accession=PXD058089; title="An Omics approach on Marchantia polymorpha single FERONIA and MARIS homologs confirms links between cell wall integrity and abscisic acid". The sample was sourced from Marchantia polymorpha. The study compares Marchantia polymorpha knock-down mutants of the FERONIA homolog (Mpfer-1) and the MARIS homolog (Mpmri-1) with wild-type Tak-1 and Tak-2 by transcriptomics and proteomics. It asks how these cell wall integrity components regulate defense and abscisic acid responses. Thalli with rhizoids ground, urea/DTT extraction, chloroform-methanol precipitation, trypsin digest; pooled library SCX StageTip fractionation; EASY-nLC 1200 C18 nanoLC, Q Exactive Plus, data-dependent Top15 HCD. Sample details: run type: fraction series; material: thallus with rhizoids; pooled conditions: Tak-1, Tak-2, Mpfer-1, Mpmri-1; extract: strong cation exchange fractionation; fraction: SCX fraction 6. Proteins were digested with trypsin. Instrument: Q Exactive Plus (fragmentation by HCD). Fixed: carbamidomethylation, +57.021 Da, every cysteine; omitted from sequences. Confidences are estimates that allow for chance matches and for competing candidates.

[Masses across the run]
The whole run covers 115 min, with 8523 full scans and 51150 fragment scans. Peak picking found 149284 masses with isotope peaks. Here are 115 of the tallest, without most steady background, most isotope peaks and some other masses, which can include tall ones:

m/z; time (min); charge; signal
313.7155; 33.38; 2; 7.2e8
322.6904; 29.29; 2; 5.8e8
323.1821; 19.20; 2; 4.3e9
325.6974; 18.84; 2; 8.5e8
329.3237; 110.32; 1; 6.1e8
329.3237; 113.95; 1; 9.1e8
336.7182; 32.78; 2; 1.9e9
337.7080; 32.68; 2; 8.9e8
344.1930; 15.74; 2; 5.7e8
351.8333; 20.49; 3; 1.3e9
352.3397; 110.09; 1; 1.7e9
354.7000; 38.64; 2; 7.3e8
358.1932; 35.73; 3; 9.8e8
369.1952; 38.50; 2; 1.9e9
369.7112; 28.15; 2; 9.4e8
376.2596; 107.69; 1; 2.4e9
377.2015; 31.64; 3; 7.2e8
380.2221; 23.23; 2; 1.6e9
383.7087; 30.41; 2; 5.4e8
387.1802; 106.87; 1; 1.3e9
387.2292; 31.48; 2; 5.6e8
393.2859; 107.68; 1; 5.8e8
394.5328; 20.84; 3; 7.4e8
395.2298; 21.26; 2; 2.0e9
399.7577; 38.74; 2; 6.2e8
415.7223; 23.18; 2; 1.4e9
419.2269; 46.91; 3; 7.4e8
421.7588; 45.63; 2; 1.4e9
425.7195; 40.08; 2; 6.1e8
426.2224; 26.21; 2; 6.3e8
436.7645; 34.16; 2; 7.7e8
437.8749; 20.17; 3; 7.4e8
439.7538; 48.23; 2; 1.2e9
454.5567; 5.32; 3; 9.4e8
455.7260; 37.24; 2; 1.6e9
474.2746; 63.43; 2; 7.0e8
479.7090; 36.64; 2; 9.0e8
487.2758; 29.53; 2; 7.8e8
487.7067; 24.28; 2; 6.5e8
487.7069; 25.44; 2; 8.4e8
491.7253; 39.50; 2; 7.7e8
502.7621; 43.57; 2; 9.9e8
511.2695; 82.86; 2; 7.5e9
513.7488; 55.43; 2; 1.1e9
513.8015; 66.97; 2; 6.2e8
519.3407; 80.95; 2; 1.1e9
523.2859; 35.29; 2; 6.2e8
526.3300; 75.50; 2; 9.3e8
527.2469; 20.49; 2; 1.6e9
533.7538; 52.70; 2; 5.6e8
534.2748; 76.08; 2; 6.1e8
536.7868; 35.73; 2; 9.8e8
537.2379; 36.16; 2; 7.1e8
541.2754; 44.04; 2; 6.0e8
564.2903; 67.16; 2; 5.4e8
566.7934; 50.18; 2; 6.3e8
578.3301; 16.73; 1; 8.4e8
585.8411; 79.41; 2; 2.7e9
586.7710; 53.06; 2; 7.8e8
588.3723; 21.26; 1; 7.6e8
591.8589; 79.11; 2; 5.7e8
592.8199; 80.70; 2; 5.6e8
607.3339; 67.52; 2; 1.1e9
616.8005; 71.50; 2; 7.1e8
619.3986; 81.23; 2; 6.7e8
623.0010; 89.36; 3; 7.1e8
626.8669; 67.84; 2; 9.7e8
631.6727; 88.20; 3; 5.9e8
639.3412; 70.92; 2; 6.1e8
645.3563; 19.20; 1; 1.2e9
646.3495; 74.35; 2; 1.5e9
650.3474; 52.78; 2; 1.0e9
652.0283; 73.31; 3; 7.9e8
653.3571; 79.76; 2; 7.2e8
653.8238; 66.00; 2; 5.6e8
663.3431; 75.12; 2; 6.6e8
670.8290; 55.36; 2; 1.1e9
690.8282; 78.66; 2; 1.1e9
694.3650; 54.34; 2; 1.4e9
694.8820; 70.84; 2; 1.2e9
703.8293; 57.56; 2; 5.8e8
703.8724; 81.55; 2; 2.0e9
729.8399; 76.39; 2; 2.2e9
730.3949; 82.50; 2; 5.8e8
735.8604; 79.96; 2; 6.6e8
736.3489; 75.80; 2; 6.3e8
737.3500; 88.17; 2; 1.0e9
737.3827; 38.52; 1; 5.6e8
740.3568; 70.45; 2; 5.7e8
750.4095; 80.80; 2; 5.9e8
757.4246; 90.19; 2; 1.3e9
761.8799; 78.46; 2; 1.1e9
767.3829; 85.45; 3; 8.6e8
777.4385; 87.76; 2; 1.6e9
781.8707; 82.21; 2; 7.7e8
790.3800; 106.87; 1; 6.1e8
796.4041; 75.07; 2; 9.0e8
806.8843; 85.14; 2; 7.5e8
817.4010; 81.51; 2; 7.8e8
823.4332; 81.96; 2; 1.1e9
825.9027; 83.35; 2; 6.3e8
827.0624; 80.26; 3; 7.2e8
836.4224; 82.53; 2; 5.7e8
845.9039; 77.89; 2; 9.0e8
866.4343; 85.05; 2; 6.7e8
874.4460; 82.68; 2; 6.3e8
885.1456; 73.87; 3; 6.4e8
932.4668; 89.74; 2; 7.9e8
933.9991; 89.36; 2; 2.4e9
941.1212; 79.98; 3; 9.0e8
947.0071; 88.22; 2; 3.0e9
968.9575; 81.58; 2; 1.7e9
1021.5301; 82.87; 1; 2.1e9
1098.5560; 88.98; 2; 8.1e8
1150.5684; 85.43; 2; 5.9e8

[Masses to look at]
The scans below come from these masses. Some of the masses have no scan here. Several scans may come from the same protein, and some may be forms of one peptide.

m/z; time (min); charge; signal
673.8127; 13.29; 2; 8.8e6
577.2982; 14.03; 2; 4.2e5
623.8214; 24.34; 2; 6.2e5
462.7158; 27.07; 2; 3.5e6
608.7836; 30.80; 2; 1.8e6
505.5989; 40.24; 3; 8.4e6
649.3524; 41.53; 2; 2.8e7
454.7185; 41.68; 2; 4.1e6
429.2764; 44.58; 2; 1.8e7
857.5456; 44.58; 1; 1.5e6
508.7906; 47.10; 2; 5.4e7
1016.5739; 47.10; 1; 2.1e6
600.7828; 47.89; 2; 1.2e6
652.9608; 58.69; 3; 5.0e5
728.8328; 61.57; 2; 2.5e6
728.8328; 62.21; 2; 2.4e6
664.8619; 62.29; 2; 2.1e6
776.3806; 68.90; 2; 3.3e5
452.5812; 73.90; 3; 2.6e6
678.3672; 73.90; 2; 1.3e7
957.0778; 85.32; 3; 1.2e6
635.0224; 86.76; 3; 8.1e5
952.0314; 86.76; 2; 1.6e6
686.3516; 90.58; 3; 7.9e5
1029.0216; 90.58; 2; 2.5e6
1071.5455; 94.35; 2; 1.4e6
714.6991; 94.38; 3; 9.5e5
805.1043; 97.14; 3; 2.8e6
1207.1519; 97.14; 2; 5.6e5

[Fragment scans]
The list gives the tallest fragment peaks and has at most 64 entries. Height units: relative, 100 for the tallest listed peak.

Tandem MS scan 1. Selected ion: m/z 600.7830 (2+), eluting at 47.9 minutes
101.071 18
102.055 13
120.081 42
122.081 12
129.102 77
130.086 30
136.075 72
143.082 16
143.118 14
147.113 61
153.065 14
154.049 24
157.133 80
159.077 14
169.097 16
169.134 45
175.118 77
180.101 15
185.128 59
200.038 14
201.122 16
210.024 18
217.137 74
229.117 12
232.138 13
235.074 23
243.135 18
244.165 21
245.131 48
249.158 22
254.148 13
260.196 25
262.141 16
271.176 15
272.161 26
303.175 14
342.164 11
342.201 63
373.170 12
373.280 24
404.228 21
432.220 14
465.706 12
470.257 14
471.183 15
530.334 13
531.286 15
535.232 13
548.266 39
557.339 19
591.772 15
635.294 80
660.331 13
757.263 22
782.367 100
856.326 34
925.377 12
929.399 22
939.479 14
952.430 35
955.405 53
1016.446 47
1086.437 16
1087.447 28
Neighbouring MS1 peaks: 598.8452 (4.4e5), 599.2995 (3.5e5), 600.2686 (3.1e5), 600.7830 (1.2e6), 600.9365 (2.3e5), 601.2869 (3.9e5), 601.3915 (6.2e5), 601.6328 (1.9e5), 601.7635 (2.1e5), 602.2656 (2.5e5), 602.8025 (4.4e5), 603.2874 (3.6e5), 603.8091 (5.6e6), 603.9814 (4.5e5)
Peak identities:
101.071  imm(Q)
120.081  imm(F)
129.102  y1-H2O
130.086  y1-NH3
147.113  y1
157.133  a2
185.128  b2
244.165  a3
254.148  b3-H2O
262.141  y2
272.161  b3
373.170  y3-NH3
535.232  y10-H2O(2+)
548.266  y5
591.772  prec-H2O(2+)
635.294  y6
782.367  y7
929.399  y8
952.430  y9-CH4SO
1016.446  y9
Best match: LASM(ox)FSGTQDK [0.99]

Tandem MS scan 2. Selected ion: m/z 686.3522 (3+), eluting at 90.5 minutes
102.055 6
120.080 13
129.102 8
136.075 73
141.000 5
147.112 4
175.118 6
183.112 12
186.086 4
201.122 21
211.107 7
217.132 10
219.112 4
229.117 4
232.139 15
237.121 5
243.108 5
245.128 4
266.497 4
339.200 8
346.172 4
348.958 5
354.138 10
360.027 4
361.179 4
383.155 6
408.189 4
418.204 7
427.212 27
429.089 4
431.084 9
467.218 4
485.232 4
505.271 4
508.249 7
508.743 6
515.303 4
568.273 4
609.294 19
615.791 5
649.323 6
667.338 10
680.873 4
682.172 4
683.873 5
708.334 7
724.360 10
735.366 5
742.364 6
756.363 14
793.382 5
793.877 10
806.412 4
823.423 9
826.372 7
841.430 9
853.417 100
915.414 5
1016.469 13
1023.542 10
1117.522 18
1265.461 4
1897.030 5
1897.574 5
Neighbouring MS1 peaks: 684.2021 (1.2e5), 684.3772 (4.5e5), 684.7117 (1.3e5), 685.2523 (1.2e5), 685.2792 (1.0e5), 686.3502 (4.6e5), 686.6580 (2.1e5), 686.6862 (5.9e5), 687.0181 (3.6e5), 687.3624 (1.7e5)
Peak identities:
102.055  a1
120.080  imm(F)
136.075  imm(Y)
175.118  y1
183.112  internal-TV-H2O
186.086  internal-GQ
201.122  internal-TV
217.132  internal-PF-CO
232.139  y2
243.108  internal-GGQ
245.128  internal-PF
346.172  internal-PFT
354.138  b4-H2O
361.179  y3
408.189  internal-YPF
418.204  y7-H2O(2+)
427.212  y7(2+)
467.218  b5-H2O
485.232  b5
508.249  y4
508.743  y8(2+)
568.273  b6-H2O
609.294  y5
649.323  y11-H2O(2+)
667.338  b7-H2O
724.360  b8-H2O
742.364  b8
756.363  y6
823.423  b9-H2O
841.430  b9
853.417  y7
1016.469  y8
1023.542  b11-H2O
1117.522  y9
Best match: EGGQLTVGVVTYPFTFEGR [0.99]

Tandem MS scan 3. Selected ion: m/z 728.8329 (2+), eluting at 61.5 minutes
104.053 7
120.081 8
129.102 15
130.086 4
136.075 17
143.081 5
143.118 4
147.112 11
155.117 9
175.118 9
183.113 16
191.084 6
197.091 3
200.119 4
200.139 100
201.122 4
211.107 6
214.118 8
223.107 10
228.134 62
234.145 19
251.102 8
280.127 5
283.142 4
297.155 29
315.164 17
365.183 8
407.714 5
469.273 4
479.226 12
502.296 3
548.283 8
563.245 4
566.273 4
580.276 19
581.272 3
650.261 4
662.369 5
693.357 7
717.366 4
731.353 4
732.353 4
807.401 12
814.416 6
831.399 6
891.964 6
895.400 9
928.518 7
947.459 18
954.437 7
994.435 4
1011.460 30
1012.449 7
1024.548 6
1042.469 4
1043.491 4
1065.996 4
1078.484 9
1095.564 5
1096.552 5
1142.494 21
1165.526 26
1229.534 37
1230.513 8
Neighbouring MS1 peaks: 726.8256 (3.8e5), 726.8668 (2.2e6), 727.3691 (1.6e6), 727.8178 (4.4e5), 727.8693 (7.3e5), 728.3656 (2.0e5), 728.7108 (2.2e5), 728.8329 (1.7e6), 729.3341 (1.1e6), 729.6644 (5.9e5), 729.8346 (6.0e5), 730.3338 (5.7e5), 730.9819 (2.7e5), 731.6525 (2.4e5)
Peak identities:
104.053  imm(M)
129.102  y1-H2O
130.086  y1-NH3
147.112  y1
183.113  internal-LS-H2O
200.139  a2
201.122  internal-LS
211.107  b2-NH3
228.134  b2
234.145  y2
297.155  b3-H2O
315.164  b3
365.183  y3
479.226  y4
563.245  y5-NH3
580.276  y5
650.261  b6
693.357  y6
807.401  y7
947.459  y9-CH4SO
954.437  y8
994.435  y9-NH3
1011.460  y9
1142.494  y10
1165.526  y11-CH4SO
1229.534  y11
Best match: NLSMGM(ox)NLTNMSK [0.99]

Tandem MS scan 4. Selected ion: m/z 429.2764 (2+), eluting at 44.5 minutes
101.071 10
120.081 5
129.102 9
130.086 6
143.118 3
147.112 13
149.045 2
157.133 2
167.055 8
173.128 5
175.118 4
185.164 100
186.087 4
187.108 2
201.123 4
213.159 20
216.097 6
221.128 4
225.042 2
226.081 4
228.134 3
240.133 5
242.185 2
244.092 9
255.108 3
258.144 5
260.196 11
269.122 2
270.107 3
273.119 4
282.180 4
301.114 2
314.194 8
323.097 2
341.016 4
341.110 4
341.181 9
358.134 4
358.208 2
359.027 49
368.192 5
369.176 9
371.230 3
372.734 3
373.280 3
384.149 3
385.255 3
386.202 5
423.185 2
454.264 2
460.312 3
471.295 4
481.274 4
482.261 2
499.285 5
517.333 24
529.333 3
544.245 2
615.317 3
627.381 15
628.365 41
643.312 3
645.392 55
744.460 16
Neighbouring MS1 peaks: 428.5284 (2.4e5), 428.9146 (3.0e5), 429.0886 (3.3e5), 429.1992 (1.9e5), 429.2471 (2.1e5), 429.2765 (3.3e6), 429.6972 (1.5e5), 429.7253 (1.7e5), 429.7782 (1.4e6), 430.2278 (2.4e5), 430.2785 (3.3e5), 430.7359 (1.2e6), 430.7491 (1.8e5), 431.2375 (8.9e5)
Peak identities:
101.071  imm(Q)
129.102  y1-H2O
130.086  y1-NH3
147.112  y1
173.128  internal-SL-CO
185.164  a2
186.087  internal-QG
201.123  internal-SL
213.159  b2
228.134  internal-VQ
240.133  internal-GSL-H2O
242.185  y2-H2O
255.108  internal-QGS-H2O
258.144  internal-GSL
260.196  y2
273.119  internal-QGS
314.194  y6-H2O(2+)
371.230  internal-GSLL
372.734  y7(2+)
373.280  y3
386.202  internal-QGSL
460.312  y4
517.333  y5
627.381  y6-H2O
628.365  y6-NH3
645.392  y6
744.460  y7
Best match: LVQGSLLK [0.99]

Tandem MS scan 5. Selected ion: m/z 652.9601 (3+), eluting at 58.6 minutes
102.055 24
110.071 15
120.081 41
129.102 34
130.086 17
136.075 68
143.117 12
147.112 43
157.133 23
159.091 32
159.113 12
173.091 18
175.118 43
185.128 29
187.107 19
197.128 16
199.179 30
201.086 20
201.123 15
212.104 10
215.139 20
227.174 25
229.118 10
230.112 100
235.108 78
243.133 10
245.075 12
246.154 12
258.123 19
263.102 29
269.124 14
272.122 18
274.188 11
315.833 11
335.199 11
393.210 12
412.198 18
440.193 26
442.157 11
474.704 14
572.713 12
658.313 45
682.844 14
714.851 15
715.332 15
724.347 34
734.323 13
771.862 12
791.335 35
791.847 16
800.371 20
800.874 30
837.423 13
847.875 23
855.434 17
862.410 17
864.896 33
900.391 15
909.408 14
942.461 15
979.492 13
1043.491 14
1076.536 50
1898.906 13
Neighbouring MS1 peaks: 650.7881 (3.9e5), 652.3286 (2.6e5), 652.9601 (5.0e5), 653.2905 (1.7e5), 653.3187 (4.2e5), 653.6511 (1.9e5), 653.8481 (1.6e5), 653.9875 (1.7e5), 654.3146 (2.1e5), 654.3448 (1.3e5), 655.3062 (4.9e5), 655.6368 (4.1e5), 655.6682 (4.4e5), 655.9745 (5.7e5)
Peak identities: none
Best match: none found

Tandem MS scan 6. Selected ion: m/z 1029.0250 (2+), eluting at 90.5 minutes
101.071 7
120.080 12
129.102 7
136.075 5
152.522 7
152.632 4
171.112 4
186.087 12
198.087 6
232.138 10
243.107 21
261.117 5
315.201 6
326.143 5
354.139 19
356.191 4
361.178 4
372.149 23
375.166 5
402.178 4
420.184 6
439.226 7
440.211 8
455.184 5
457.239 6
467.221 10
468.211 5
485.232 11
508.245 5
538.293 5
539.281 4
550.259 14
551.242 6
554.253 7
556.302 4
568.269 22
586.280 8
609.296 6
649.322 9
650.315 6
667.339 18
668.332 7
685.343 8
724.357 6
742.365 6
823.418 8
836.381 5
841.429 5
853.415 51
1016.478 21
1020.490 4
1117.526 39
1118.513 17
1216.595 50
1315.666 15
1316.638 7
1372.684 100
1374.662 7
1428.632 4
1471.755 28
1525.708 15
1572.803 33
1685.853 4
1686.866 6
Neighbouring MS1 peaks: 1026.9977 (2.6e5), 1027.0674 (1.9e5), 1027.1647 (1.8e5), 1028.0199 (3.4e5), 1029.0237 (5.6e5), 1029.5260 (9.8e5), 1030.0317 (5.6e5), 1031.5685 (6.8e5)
The same neutral mass as scan 2, at another charge and at about the same time. The peaks in common include that scan's b9, y2, y3, y4, y5, y7, y8 and y9.
Peak identities:
101.071  imm(Q)
120.080  imm(F)
136.075  imm(Y)
186.087  internal-GQ
232.138  y2
243.107  internal-GGQ
354.139  b4-H2O
356.191  internal-GGQL
361.178  y3
372.149  b4
457.239  a5
467.221  b5-H2O
468.211  b5-NH3
485.232  b5
508.245  y4
550.259  y9-H2O(2+)
568.269  b6-H2O
586.280  b6
609.296  y5
649.322  y11-H2O(2+)
667.339  b7-H2O
668.332  b7-NH3
685.343  b7
724.357  b8-H2O
742.365  b8
823.418  b9-H2O
836.381  y7-NH3
841.429  b9
853.415  y7
1016.478  y8
1020.490  prec-NH3(2+)
1117.526  y9
1216.595  y10
1315.666  y11
1372.684  y12
1471.755  y13
1572.803  y14
1685.853  y15
1686.866  y15+i
Best match: EGGQLTVGVVTYPFTFEGR [0.99]

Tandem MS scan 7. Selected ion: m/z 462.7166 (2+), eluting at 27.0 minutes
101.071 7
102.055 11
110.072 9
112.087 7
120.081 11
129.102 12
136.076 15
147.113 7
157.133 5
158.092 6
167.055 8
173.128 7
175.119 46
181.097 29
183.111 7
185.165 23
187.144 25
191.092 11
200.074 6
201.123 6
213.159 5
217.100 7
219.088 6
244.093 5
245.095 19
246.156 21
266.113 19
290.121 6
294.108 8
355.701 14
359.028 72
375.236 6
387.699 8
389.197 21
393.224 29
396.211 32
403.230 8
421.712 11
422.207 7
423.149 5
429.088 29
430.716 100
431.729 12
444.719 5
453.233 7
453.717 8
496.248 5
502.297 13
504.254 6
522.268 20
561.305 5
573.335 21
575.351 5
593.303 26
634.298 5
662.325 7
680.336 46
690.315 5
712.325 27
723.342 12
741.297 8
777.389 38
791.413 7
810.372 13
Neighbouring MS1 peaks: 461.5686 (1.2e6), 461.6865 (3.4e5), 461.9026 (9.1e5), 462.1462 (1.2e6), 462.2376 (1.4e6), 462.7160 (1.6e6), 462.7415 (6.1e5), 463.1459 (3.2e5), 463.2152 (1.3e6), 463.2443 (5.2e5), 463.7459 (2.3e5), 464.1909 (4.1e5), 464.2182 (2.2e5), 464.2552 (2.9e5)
Peak identities:
102.055  imm(E)
112.087  imm(R-NH3)
120.081  imm(F)
158.092  y1-NH3
175.119  y1
181.097  b2-CH4SO
217.100  a2
245.095  b2
246.156  y2
389.197  y7(2+)
393.224  y3
430.716  prec-CH4SO(2+)
504.254  y4-H2O
522.268  y4
593.303  y5
662.325  y6-H2O
680.336  y6
777.389  y7
Best match: M(ox)PSAEFAR [0.99]

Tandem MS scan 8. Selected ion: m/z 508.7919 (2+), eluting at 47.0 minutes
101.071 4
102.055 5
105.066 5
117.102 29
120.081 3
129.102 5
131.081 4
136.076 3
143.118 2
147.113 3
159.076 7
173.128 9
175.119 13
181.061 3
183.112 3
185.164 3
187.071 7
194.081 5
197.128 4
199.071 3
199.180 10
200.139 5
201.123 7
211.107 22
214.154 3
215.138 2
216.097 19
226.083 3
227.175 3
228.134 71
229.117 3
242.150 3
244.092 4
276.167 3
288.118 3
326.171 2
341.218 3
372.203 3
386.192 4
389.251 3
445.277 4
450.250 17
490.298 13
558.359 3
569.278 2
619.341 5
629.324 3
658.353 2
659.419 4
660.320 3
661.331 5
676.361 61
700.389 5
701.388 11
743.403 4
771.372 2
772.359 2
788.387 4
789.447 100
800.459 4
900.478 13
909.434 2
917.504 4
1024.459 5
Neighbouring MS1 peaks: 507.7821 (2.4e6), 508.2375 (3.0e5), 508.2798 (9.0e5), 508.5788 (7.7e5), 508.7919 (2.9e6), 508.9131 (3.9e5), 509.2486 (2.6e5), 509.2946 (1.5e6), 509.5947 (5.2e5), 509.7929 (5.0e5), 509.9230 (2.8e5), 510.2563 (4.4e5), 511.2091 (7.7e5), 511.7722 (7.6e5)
Peak identities:
101.071  imm(Q)
102.055  imm(E)
159.076  internal-GE-CO
175.119  y1
187.071  internal-GE
197.128  internal-TL-H2O
200.139  a2
211.107  b2-NH3
214.154  internal-QI-CO
215.138  internal-TL
228.134  b2
242.150  internal-QI
276.167  y2
288.118  internal-GET
341.218  b3
389.251  y3
450.250  y8-H2O(2+)
490.298  y4
619.341  y5
658.353  y6-H2O
676.361  y6
789.447  y7
900.478  y8-NH3
917.504  y8
Best match: VQIGETLTR [0.99]

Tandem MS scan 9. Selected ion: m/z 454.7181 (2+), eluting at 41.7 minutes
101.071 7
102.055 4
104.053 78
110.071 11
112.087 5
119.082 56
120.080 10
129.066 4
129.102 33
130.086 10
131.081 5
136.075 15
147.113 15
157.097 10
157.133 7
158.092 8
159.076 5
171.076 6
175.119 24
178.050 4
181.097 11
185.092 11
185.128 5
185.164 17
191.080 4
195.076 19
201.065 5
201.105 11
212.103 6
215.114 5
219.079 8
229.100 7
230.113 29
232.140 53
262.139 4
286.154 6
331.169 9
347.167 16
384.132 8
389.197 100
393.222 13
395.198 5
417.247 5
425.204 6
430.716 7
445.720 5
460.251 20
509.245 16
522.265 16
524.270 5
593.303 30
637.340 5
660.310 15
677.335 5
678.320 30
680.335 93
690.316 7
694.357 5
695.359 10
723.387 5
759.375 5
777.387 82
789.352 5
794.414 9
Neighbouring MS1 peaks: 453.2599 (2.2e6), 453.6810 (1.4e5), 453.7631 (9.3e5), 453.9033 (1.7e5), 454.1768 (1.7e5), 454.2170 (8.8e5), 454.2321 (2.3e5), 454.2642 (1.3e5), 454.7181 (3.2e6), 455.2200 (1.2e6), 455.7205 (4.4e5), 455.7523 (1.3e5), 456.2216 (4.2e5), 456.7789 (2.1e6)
Compared with scan 7, the neutral mass is about 16.00 Da lighter. Recurring here: that scan's y1, y3, y4, y5, y6, y7 and y7(2+). Shifted by that mass: that scan's b2 to 229.100.
Peak identities:
102.055  imm(E)
104.053  imm(M)
112.087  imm(R-NH3)
120.080  imm(F)
131.081  internal-SA-CO
157.097  internal-PS-CO
158.092  y1-NH3
159.076  internal-SA
175.119  y1
185.092  internal-PS
201.105  a2
229.100  b2
389.197  y7(2+)
393.222  y3
522.265  y4
593.303  y5
680.335  y6
759.375  y7-H2O
777.387  y7
Best match: MPSAEFAR [0.99]

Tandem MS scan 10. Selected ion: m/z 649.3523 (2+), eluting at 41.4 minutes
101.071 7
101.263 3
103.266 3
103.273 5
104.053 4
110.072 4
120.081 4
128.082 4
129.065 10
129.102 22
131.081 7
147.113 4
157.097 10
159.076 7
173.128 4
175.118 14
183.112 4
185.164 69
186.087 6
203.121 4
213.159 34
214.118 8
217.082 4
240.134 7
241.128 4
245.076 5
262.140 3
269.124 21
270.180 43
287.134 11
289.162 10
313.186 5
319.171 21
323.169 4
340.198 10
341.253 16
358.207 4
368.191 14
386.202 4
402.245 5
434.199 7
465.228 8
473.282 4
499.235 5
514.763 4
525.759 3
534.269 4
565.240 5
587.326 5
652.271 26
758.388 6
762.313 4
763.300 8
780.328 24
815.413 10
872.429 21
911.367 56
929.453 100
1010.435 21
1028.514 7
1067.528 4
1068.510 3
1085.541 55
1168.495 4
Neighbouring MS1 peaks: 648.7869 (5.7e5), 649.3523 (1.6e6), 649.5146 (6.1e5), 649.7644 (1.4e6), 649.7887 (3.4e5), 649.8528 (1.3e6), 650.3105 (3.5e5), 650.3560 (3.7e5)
Peak identities:
129.102  internal-GV-CO
157.097  internal-GV
175.118  y1
185.164  a2
186.087  internal-NA
213.159  b2
214.118  internal-GVG
270.180  b3
289.162  y2
402.245  y3
465.228  y10(2+)
473.282  y4
514.763  y11(2+)
587.326  y5
758.388  y7
815.413  y8
872.429  y9
929.453  y10
1028.514  y11
1068.510  y12-NH3
1085.541  y12
Best match: VIGVGGGGNNAINR [0.99]

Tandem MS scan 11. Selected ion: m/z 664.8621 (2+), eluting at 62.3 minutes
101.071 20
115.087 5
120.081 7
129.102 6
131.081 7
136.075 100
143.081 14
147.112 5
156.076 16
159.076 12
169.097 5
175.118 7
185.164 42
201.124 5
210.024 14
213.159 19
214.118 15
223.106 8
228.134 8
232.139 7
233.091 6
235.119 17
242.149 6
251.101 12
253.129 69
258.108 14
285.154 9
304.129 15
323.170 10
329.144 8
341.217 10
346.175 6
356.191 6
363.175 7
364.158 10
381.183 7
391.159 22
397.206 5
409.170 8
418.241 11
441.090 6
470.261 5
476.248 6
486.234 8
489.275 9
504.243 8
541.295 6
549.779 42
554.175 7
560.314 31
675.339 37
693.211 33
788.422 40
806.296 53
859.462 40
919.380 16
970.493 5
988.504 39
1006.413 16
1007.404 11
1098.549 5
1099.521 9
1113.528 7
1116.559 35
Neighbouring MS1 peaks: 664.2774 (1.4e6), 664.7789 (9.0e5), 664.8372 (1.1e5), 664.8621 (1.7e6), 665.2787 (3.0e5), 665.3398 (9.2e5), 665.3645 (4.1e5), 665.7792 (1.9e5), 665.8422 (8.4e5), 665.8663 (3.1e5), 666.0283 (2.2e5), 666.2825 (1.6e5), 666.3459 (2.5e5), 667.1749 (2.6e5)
Peak identities:
101.071  imm(Q)
175.118  y1
185.164  a2
213.159  b2
232.139  y2
258.108  internal-DAA
329.144  internal-QEA
341.217  b3
418.241  y4
470.261  b4
489.275  y5
541.295  b5
549.779  y11-H2O(2+)
560.314  y6
675.339  y7
788.422  y8
859.462  y9
970.493  y10-H2O
988.504  y10
1098.549  y11-H2O
1099.521  y11-NH3
1116.559  y11
Best match: IVQEALDAASVGR [0.99]
Further peaks fit a co-eluting peptide: AAAAAISEHYQVV/2 at m/z 665.34, with b2 143.081, b3 214.118, b4 285.154, b5 356.191, b11 1113.528

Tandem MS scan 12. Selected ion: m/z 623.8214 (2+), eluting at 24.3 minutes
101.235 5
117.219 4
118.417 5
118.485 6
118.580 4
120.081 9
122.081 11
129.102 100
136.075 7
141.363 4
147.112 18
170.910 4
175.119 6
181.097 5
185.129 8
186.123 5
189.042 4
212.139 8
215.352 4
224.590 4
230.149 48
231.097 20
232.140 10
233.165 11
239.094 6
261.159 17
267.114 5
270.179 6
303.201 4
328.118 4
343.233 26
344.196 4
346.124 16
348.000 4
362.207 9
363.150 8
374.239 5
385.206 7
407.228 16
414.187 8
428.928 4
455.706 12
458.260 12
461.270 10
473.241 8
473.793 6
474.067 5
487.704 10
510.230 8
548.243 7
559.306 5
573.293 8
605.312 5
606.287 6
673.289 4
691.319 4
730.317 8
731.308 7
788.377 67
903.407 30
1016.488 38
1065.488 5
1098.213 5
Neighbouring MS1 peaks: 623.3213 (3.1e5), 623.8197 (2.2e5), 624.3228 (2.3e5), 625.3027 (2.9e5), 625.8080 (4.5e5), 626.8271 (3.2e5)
Peak identities:
129.102  y1-H2O
147.112  y1
212.139  b2-H2O
230.149  b2
303.201  y3
343.233  b3
374.239  y4
458.260  b4
461.270  y5
691.319  y7
788.377  y8
903.407  y9
1016.488  y10
Best match: TKIDPDDSAGVK via the M+1 peak [0.99]

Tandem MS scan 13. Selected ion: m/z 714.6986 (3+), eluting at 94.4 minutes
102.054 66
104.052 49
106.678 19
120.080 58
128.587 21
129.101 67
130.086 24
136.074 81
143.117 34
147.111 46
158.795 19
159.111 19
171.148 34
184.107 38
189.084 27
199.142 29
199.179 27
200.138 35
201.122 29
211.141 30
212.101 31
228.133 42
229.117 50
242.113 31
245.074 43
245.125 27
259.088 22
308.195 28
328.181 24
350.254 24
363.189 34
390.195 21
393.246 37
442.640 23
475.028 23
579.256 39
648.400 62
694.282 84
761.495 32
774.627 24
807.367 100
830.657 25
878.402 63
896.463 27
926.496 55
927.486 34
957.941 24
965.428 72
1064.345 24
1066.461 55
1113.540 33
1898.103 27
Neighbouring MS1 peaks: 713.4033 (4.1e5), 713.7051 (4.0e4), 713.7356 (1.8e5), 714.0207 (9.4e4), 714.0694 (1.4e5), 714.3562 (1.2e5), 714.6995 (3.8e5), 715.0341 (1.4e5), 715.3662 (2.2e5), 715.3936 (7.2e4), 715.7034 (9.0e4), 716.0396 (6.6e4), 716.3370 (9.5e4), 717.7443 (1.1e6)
Peak identities:
102.054  imm(E)
129.101  y1-H2O
130.086  y1-NH3
147.111  y1
184.107  a2
212.101  b2
308.195  internal-PPI
579.256  y5
648.400  b6
694.282  y6
807.367  y7
878.402  y8
965.428  y9
Best match: NPPILLLDEATSALDSESEK [0.99]

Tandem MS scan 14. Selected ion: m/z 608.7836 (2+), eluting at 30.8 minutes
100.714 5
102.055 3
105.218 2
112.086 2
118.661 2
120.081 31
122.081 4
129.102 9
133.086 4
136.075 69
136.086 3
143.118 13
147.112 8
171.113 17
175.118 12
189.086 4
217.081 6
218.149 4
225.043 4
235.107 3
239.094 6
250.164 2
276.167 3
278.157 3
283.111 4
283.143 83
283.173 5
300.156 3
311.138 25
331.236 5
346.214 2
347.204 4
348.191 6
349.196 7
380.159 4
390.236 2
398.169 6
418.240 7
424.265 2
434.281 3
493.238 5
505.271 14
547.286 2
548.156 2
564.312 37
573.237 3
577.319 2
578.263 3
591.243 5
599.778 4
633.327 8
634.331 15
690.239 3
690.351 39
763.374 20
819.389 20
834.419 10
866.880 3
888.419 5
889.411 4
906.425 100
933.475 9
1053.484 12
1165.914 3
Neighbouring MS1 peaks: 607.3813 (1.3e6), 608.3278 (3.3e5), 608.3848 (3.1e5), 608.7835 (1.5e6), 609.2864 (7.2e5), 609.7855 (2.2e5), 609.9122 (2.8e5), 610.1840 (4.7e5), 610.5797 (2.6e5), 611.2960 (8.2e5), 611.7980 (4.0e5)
Peak identities:
102.055  imm(E)
112.086  imm(R-NH3)
120.081  imm(F)
136.075  imm(Y)
175.118  y1
189.086  internal-SE-CO
217.081  internal-SE
235.107  internal-FS
276.167  y2
283.143  a2
311.138  b2
347.204  y3
380.159  b3-H2O
398.169  b3
418.240  y4
505.271  y5
599.778  prec-H2O(2+)
633.327  y6
690.351  y7
819.389  y8
888.419  y9-H2O
906.425  y9
1053.484  y10
Best match: YFSEGQSAATR [0.99]

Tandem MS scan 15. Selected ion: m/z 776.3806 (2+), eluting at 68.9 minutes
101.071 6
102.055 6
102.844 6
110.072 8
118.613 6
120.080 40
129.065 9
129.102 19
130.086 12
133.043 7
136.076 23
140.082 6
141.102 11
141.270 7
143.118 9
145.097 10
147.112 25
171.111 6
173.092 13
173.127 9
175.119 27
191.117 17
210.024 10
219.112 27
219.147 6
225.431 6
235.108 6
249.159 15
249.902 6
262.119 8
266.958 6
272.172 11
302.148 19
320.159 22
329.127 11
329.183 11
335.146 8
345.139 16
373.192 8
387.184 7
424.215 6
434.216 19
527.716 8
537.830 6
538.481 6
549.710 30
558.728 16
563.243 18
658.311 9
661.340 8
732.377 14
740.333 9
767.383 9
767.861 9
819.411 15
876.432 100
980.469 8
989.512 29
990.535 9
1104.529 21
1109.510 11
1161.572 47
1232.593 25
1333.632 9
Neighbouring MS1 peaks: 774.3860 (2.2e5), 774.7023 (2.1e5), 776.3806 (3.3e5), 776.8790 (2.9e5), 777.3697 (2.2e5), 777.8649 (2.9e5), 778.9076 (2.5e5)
Peak identities:
101.071  internal-AG-CO
120.080  imm(F)
129.065  internal-AG
133.043  imm(C(cam))
143.118  internal-IG-CO
145.097  internal-AT-CO
171.111  internal-IG
173.092  internal-AT
175.119  y1
191.117  a2
219.112  b2
302.148  b3-H2O
320.159  b3
329.183  internal-IGSA
335.146  y2
345.139  internal-TAGD
434.216  y3
563.243  b6
658.311  b7-H2O
661.340  y5
732.377  y6
767.383  prec-H2O(2+)
767.861  prec-NH3(2+)
819.411  y7
876.432  y8
989.512  y9
1104.529  y10
1161.572  y11
1232.593  y12
1333.632  y13
Best match: FATAGDIGSANIVCR [0.99]

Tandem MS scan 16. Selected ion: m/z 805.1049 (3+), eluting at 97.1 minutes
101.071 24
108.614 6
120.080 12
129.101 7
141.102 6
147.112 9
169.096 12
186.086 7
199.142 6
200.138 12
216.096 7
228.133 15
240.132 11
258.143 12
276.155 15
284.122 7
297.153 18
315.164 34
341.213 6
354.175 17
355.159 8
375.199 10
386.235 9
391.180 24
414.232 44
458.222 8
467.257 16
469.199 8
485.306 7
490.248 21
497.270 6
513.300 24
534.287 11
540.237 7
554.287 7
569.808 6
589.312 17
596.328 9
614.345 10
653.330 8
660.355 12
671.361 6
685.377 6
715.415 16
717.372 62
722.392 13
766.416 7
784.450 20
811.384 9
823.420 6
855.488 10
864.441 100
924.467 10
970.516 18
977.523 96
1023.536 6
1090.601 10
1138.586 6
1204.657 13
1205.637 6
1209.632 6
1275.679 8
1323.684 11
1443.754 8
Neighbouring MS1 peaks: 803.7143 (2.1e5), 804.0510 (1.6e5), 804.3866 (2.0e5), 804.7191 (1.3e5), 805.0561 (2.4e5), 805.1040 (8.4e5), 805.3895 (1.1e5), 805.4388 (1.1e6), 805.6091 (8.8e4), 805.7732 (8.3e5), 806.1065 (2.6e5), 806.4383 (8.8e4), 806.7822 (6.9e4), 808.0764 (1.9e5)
Peak identities:
101.071  imm(Q)
120.080  imm(F)
129.101  y1-H2O
147.112  y1
169.096  b2-H2O
186.086  internal-AN
199.142  internal-VV
200.138  internal-QV-CO
216.096  internal-SQ
228.133  internal-QV
240.132  internal-PAA
258.143  y2-H2O
276.155  y2
284.122  internal-ADP
297.153  b3-H2O
315.164  b3
341.213  internal-NII
354.175  internal-PAAN
355.159  internal-ADPA
375.199  internal-FGAV
386.235  a4
391.180  y3
414.232  b4
467.257  internal-PAANI
485.306  a5
490.248  y4
513.300  b5
589.312  y5
614.345  b6
660.355  y6
671.361  b7
717.372  y7
722.392  y14(2+)
784.450  b8
855.488  b9
864.441  y8
970.516  b10
977.523  y9
1090.601  y10
1204.657  y11
1209.632  b13
1275.679  y12
1323.684  b14
Best match: VSQVVTGLADPAANIIFGAVVDEK [0.99]

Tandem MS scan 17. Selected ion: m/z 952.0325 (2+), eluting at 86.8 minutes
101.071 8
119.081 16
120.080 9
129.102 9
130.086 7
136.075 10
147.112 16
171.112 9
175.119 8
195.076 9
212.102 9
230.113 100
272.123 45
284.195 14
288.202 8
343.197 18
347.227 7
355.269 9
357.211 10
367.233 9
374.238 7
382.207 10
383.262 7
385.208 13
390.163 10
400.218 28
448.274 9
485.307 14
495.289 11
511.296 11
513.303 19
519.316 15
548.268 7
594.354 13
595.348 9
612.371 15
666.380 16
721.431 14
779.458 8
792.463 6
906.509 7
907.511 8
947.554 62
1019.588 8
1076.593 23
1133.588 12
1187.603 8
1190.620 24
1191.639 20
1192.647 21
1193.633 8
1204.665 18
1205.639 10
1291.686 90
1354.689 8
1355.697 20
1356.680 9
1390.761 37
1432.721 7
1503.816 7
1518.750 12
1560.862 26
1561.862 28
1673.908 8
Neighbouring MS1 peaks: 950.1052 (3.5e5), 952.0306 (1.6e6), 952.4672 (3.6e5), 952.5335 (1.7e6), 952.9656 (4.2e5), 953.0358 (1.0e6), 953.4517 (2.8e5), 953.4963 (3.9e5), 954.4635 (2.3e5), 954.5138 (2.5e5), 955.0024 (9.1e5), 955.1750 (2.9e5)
Peak identities:
101.071  imm(Q)
120.080  imm(F)
129.102  y1-H2O
130.086  y1-NH3
147.112  y1
171.112  internal-IG
212.102  b2-H2O
230.113  b2
284.195  internal-IGL
343.197  b3
347.227  y3
357.211  internal-GLVS
382.207  b4-H2O
383.262  internal-IGLV
400.218  b4
448.274  y4
485.307  a5
495.289  b5-H2O
513.303  b5
519.316  y5
594.354  b6-H2O
595.348  b6-NH3
612.371  b6
666.380  y6
779.458  y7
947.554  y9
1076.593  y10
1204.665  y11
1291.686  y12
1390.761  y13
1503.816  y14
1560.862  y15
1561.862  y15+i
Best match: TQIGLVSQEPALFATSIK [0.99]

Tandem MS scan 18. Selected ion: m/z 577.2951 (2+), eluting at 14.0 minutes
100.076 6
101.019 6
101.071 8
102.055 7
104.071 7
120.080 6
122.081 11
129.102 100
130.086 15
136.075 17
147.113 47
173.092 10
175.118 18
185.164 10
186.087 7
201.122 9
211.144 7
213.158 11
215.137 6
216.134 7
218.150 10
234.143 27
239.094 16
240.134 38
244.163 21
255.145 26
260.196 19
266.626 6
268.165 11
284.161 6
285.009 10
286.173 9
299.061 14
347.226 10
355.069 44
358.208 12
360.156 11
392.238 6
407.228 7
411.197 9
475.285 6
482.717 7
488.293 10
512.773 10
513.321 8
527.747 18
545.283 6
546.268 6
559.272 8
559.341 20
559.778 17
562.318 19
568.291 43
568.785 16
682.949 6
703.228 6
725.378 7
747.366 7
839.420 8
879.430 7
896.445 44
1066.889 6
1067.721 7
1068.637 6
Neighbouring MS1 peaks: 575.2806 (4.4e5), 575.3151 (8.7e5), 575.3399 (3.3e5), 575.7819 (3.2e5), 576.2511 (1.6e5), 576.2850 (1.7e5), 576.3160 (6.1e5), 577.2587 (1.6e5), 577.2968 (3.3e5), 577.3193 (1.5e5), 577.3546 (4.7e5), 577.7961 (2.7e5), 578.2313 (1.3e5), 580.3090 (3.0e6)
Peak identities:
101.071  imm(Q)
102.055  a1
129.102  y1-H2O
130.086  y1-NH3
136.075  imm(Y)
147.113  y1
216.134  y2-H2O
234.143  y2
240.134  b2-H2O
347.226  y3
411.197  b4-H2O
475.285  y4
512.773  y9(2+)
545.283  y5-NH3
562.318  y5
568.291  prec-H2O(2+)
568.785  prec-NH3(2+)
725.378  y6
839.420  y7
879.430  y8-NH3
896.445  y8
Best match: EKGNYSQLSK [0.99]

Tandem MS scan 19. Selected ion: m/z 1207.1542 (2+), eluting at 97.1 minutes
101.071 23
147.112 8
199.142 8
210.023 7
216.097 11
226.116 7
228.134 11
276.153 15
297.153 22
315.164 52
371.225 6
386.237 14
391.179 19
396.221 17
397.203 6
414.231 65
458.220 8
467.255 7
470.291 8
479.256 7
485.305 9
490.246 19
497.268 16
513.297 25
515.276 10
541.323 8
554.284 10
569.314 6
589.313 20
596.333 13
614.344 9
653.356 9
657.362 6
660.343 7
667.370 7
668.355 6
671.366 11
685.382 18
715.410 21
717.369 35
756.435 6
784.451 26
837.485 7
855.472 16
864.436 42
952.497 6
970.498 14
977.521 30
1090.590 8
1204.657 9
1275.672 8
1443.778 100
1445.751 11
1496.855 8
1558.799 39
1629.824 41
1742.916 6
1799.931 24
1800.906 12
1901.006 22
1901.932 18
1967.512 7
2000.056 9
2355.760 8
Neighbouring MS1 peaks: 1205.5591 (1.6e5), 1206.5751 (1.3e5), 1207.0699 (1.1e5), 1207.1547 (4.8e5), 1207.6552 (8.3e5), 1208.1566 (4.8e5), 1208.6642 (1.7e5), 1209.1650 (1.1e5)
The same neutral mass as scan 16, at another charge and at about the same time. The peaks in common include that scan's y5, y6, y7, y8, y9, y10, y11 and y12.
Peak identities:
101.071  imm(Q)
147.112  y1
199.142  internal-VV
216.097  internal-SQ
228.134  internal-QV
276.153  y2
297.153  b3-H2O
315.164  b3
371.225  internal-VTGL
386.237  a4
391.179  y3
396.221  b4-H2O
397.203  b4-NH3
414.231  b4
467.255  internal-PAANI
485.305  a5
490.246  y4
513.297  b5
589.313  y5
596.333  b6-H2O
614.344  b6
653.356  b7-H2O
660.343  y6
671.366  b7
717.369  y7
784.451  b8
837.485  b9-H2O
864.436  y8
952.497  b10-H2O
970.498  b10
977.521  y9
1090.590  y10
1204.657  y11
1275.672  y12
1443.778  y14
1558.799  y15
1629.824  y16
1742.916  y17
1799.931  y18
1901.006  y19
2000.056  y20
Best match: VSQVVTGLADPAANIIFGAVVDEK [0.99]

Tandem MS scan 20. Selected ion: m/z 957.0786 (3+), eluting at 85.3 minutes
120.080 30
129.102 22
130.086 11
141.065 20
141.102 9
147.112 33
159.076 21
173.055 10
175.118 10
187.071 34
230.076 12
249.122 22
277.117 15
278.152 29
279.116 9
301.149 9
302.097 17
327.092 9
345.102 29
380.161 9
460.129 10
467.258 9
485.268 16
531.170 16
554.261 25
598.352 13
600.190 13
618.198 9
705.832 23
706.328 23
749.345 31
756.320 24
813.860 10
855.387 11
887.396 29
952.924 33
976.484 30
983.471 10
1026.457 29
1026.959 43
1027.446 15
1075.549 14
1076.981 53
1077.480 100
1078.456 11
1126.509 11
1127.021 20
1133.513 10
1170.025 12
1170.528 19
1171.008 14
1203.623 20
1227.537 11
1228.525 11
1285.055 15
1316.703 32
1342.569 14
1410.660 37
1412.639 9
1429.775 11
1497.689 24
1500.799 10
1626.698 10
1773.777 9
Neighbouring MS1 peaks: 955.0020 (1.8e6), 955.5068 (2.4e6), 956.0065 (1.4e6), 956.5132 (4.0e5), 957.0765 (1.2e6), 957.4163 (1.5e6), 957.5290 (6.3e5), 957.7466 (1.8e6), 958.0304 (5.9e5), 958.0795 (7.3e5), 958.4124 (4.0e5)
Peak identities:
120.080  imm(F)
129.102  y1-H2O
130.086  y1-NH3
147.112  y1
159.076  a2
173.055  internal-DG
187.071  b2
230.076  internal-DGG
249.122  internal-TF
277.117  internal-FE
278.152  y2
279.116  internal-FM
302.097  b3
345.102  internal-DDGG
380.161  internal-TFM
531.170  b6
554.261  y4
600.190  b7-H2O
618.198  b7
705.832  y12(2+)
706.328  y12(2+)+i
749.345  y13(2+)
756.320  y6
813.860  y14(2+)
855.387  y7
887.396  y15(2+)
952.924  y16(2+)
983.471  y8
1026.457  y17(2+)
1026.959  y17(2+)+i
1076.981  y18(2+)
1077.480  y18(2+)+i
1126.509  y19(2+)
1170.025  y20(2+)
1170.528  y20(2+)+i
1227.537  y21(2+)
1410.660  y12
1497.689  y13
1773.777  y15
Best match: ADDGGDSVTFMFESPSQDKVSDFEMK [0.99]

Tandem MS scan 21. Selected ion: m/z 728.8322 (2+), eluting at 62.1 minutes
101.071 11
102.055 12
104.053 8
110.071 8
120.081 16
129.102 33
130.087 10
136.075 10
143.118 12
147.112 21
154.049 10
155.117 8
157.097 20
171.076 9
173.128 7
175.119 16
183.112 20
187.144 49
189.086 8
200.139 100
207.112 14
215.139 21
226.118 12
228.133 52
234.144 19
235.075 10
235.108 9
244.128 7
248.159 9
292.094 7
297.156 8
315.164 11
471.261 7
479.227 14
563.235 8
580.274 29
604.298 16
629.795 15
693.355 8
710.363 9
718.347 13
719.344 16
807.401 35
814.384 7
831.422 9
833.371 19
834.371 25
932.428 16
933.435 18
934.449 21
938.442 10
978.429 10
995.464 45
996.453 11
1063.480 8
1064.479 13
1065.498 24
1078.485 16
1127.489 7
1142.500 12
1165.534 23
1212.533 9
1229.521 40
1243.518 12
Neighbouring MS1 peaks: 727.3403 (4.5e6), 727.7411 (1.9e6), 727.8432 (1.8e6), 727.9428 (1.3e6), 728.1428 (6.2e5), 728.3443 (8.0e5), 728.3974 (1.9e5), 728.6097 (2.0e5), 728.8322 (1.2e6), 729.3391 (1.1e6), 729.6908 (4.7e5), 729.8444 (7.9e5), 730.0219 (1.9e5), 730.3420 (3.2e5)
Same precursor as scan 3. A modification may sit on another residue here, which would move the fragments between the two sites. Shared peaks include that scan's y1, y2, y4, y5, y6, y7, y10 and y11.
Peak identities:
104.053  imm(M)
129.102  y1-H2O
130.087  y1-NH3
147.112  y1
187.144  internal-LT-CO
200.139  a2
215.139  internal-LT
228.133  b2
234.144  y2
235.075  internal-SM(ox)
292.094  internal-SM(ox)G
297.156  b3-H2O
315.164  b3
479.227  y4
563.235  y10-NH3(2+)
580.274  y5
693.355  y6
807.401  y7
938.442  y8
978.429  b9
995.464  y9
1142.500  y10
1165.534  y11-CH4SO
1229.521  y11
Best match: NLSM(ox)GMNLTNMSK [0.99]

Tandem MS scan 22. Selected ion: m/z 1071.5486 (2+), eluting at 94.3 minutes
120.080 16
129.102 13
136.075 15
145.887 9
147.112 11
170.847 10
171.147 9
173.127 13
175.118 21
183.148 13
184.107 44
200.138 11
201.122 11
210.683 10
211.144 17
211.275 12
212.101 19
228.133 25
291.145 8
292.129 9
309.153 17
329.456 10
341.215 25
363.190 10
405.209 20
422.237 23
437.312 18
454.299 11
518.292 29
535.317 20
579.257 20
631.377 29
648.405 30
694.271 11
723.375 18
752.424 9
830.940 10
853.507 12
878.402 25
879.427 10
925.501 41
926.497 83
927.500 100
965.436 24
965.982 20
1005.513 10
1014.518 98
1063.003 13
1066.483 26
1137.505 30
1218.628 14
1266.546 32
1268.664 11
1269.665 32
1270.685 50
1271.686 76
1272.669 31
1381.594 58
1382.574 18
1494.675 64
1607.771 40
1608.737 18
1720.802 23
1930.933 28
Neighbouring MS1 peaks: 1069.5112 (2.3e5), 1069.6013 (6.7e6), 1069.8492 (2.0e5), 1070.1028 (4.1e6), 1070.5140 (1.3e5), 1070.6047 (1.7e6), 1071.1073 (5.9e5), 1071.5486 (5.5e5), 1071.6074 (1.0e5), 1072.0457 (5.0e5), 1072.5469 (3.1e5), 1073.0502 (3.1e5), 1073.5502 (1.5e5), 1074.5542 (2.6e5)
Same neutral mass as scan 13, in a different charge state and at about the same time. The peaks in common include scan 13's b2, b6, y1, y5, y8 and y9.
Peak identities:
129.102  y1-H2O
147.112  y1
183.148  internal-PI-CO
184.107  a2
211.144  internal-PI
212.101  b2
291.145  b3-H2O
292.129  b3-NH3
309.153  b3
363.190  y3
405.209  b4-NH3
422.237  b4
437.312  internal-PILL
518.292  b5-NH3
535.317  b5
579.257  y5
631.377  b6-NH3
648.405  b6
878.402  y8
965.436  y9
965.982  y18(2+)
1005.513  y19-H2O(2+)
1014.518  y19(2+)
1066.483  y10
1137.505  y11
1266.546  y12
1381.594  y13
1494.675  y14
1607.771  y15
Best match: NPPILLLDEATSALDSESEK [0.99]

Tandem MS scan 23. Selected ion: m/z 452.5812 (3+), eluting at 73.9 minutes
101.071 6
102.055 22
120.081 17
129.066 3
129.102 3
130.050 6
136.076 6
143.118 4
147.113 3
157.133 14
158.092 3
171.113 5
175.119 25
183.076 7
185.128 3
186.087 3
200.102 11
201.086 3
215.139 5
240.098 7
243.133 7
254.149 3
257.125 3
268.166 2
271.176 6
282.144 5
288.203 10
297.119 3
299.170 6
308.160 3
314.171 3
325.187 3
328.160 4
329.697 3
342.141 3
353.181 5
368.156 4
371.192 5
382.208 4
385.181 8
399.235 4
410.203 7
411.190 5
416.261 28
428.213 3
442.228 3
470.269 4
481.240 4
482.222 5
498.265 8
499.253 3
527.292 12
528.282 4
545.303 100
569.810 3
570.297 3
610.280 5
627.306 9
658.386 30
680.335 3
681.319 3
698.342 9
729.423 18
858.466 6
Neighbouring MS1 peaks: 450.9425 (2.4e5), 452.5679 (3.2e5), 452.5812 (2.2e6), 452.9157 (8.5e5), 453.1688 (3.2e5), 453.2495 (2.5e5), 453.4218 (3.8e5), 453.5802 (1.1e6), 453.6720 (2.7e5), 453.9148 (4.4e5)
Peak identities:
101.071  imm(Q)
102.055  imm(E)
143.118  internal-GL-CO
157.133  internal-AI-CO
158.092  y1-NH3
171.113  internal-GL
175.119  y1
183.076  b2-NH3
185.128  internal-AI
186.087  internal-QG
200.102  b2
201.086  internal-EA
215.139  internal-LE-CO
243.133  internal-LE
257.125  internal-QQ
271.176  y2-NH3
288.203  y2
299.170  internal-QGL
314.171  internal-LEA
328.160  b3
329.697  y5(2+)
353.181  internal-IEQ-H2O
368.156  b4-NH3
371.192  internal-IEQ
385.181  b4
399.235  y3-NH3
416.261  y3
428.213  internal-QGLE
442.228  internal-AIEQ
470.269  a5
481.240  b5-NH3
498.265  b5
527.292  y4-H2O
545.303  y4
569.810  y10-H2O(2+)
610.280  b6-NH3
627.306  b6
658.386  y5
680.335  b7-H2O
681.319  b7-NH3
698.342  b7
729.423  y6
858.466  y7
Best match: AQQGLEAIEQLR [0.98]

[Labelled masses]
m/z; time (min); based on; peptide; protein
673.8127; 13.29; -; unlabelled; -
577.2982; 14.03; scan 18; EKGNYSQLSK; LIM zinc-binding domain-containing protein (A0A176VHV1)
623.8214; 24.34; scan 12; TKIDPDDSAGVK via the M+1 peak; Uncharacterized protein (A0A176WKF0)
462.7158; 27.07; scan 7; M(ox)PSAEFAR; DNA sliding clamp PCNA (A0A176VWJ6)
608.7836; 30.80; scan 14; YFSEGQSAATR; Uncharacterized protein (A0A176WKF0)
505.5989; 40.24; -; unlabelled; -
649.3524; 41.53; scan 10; VIGVGGGGNNAINR; Uncharacterized protein (A0A176WIQ3)
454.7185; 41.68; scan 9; MPSAEFAR; DNA sliding clamp PCNA (A0A176VWJ6)
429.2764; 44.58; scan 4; LVQGSLLK; DNA sliding clamp PCNA (A0A176VWJ6)
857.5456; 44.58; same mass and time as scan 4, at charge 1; LVQGSLLK; DNA sliding clamp PCNA (A0A176VWJ6)
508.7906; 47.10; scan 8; VQIGETLTR; Uncharacterized protein (A0A176WIQ3)
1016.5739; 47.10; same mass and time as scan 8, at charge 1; VQIGETLTR; Uncharacterized protein (A0A176WIQ3)
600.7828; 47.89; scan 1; LASM(ox)FSGTQDK; LIM zinc-binding domain-containing protein (A0A176VHV1)
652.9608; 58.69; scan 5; unlabelled; -
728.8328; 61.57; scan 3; NLSMGM(ox)NLTNMSK; DNA sliding clamp PCNA (A0A176VWJ6)
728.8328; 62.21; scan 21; NLSM(ox)GMNLTNMSK; DNA sliding clamp PCNA (A0A176VWJ6)
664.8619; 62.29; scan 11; IVQEALDAASVGR; Uncharacterized protein (A0A176WKF0)
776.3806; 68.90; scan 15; FATAGDIGSANIVCR; a variant or close relative of DNA sliding clamp PCNA (A0A176VWJ6)
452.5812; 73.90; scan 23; AQQGLEAIEQLR; Uncharacterized protein (A0A176WIQ3)
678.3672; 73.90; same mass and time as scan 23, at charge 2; AQQGLEAIEQLR; Uncharacterized protein (A0A176WIQ3)
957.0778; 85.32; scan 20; ADDGGDSVTFMFESPSQDKVSDFEMK; DNA sliding clamp PCNA (A0A176VWJ6)
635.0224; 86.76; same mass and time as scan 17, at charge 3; TQIGLVSQEPALFATSIK; Uncharacterized protein (A0A176WKF0)
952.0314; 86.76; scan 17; TQIGLVSQEPALFATSIK; Uncharacterized protein (A0A176WKF0)
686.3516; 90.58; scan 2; EGGQLTVGVVTYPFTFEGR; Uncharacterized protein (A0A176WIQ3)
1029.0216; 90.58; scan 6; EGGQLTVGVVTYPFTFEGR; Uncharacterized protein (A0A176WIQ3)
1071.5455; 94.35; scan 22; NPPILLLDEATSALDSESEK; Uncharacterized protein (A0A176WKF0)
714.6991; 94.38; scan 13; NPPILLLDEATSALDSESEK; Uncharacterized protein (A0A176WKF0)
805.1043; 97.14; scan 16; VSQVVTGLADPAANIIFGAVVDEK; Uncharacterized protein (A0A176WIQ3)
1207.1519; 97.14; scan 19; VSQVVTGLADPAANIIFGAVVDEK; Uncharacterized protein (A0A176WIQ3)

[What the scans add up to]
- Scans 1 and 18: 2 peptides of LIM zinc-binding domain-containing protein (AXG93_1520s1470, A0A176VHV1). These scans cover residues 104-114 and 173-182 of its 195 residues.
- Scans 2, 6, 8, 10, 16, 19 and 23: 5 peptides of Uncharacterized protein (AXG93_1913s1900, A0A176WIQ3). These scans cover residues 239-252, 282-290, 346-364, 367-378 and 501-524 of its 587 residues.
- Scans 3, 4, 7, 9, 15, 20 and 21: 5 peptides of DNA sliding clamp PCNA (AXG93_1823s1010, A0A176VWJ6) or of its close relatives.
- Scans 11, 12, 13, 14, 17 and 22: 5 peptides of Uncharacterized protein (AXG93_4689s1230, A0A176WKF0). These scans cover residues 373-383, 487-504, 567-599 and 1080-1091 of its 1344 residues.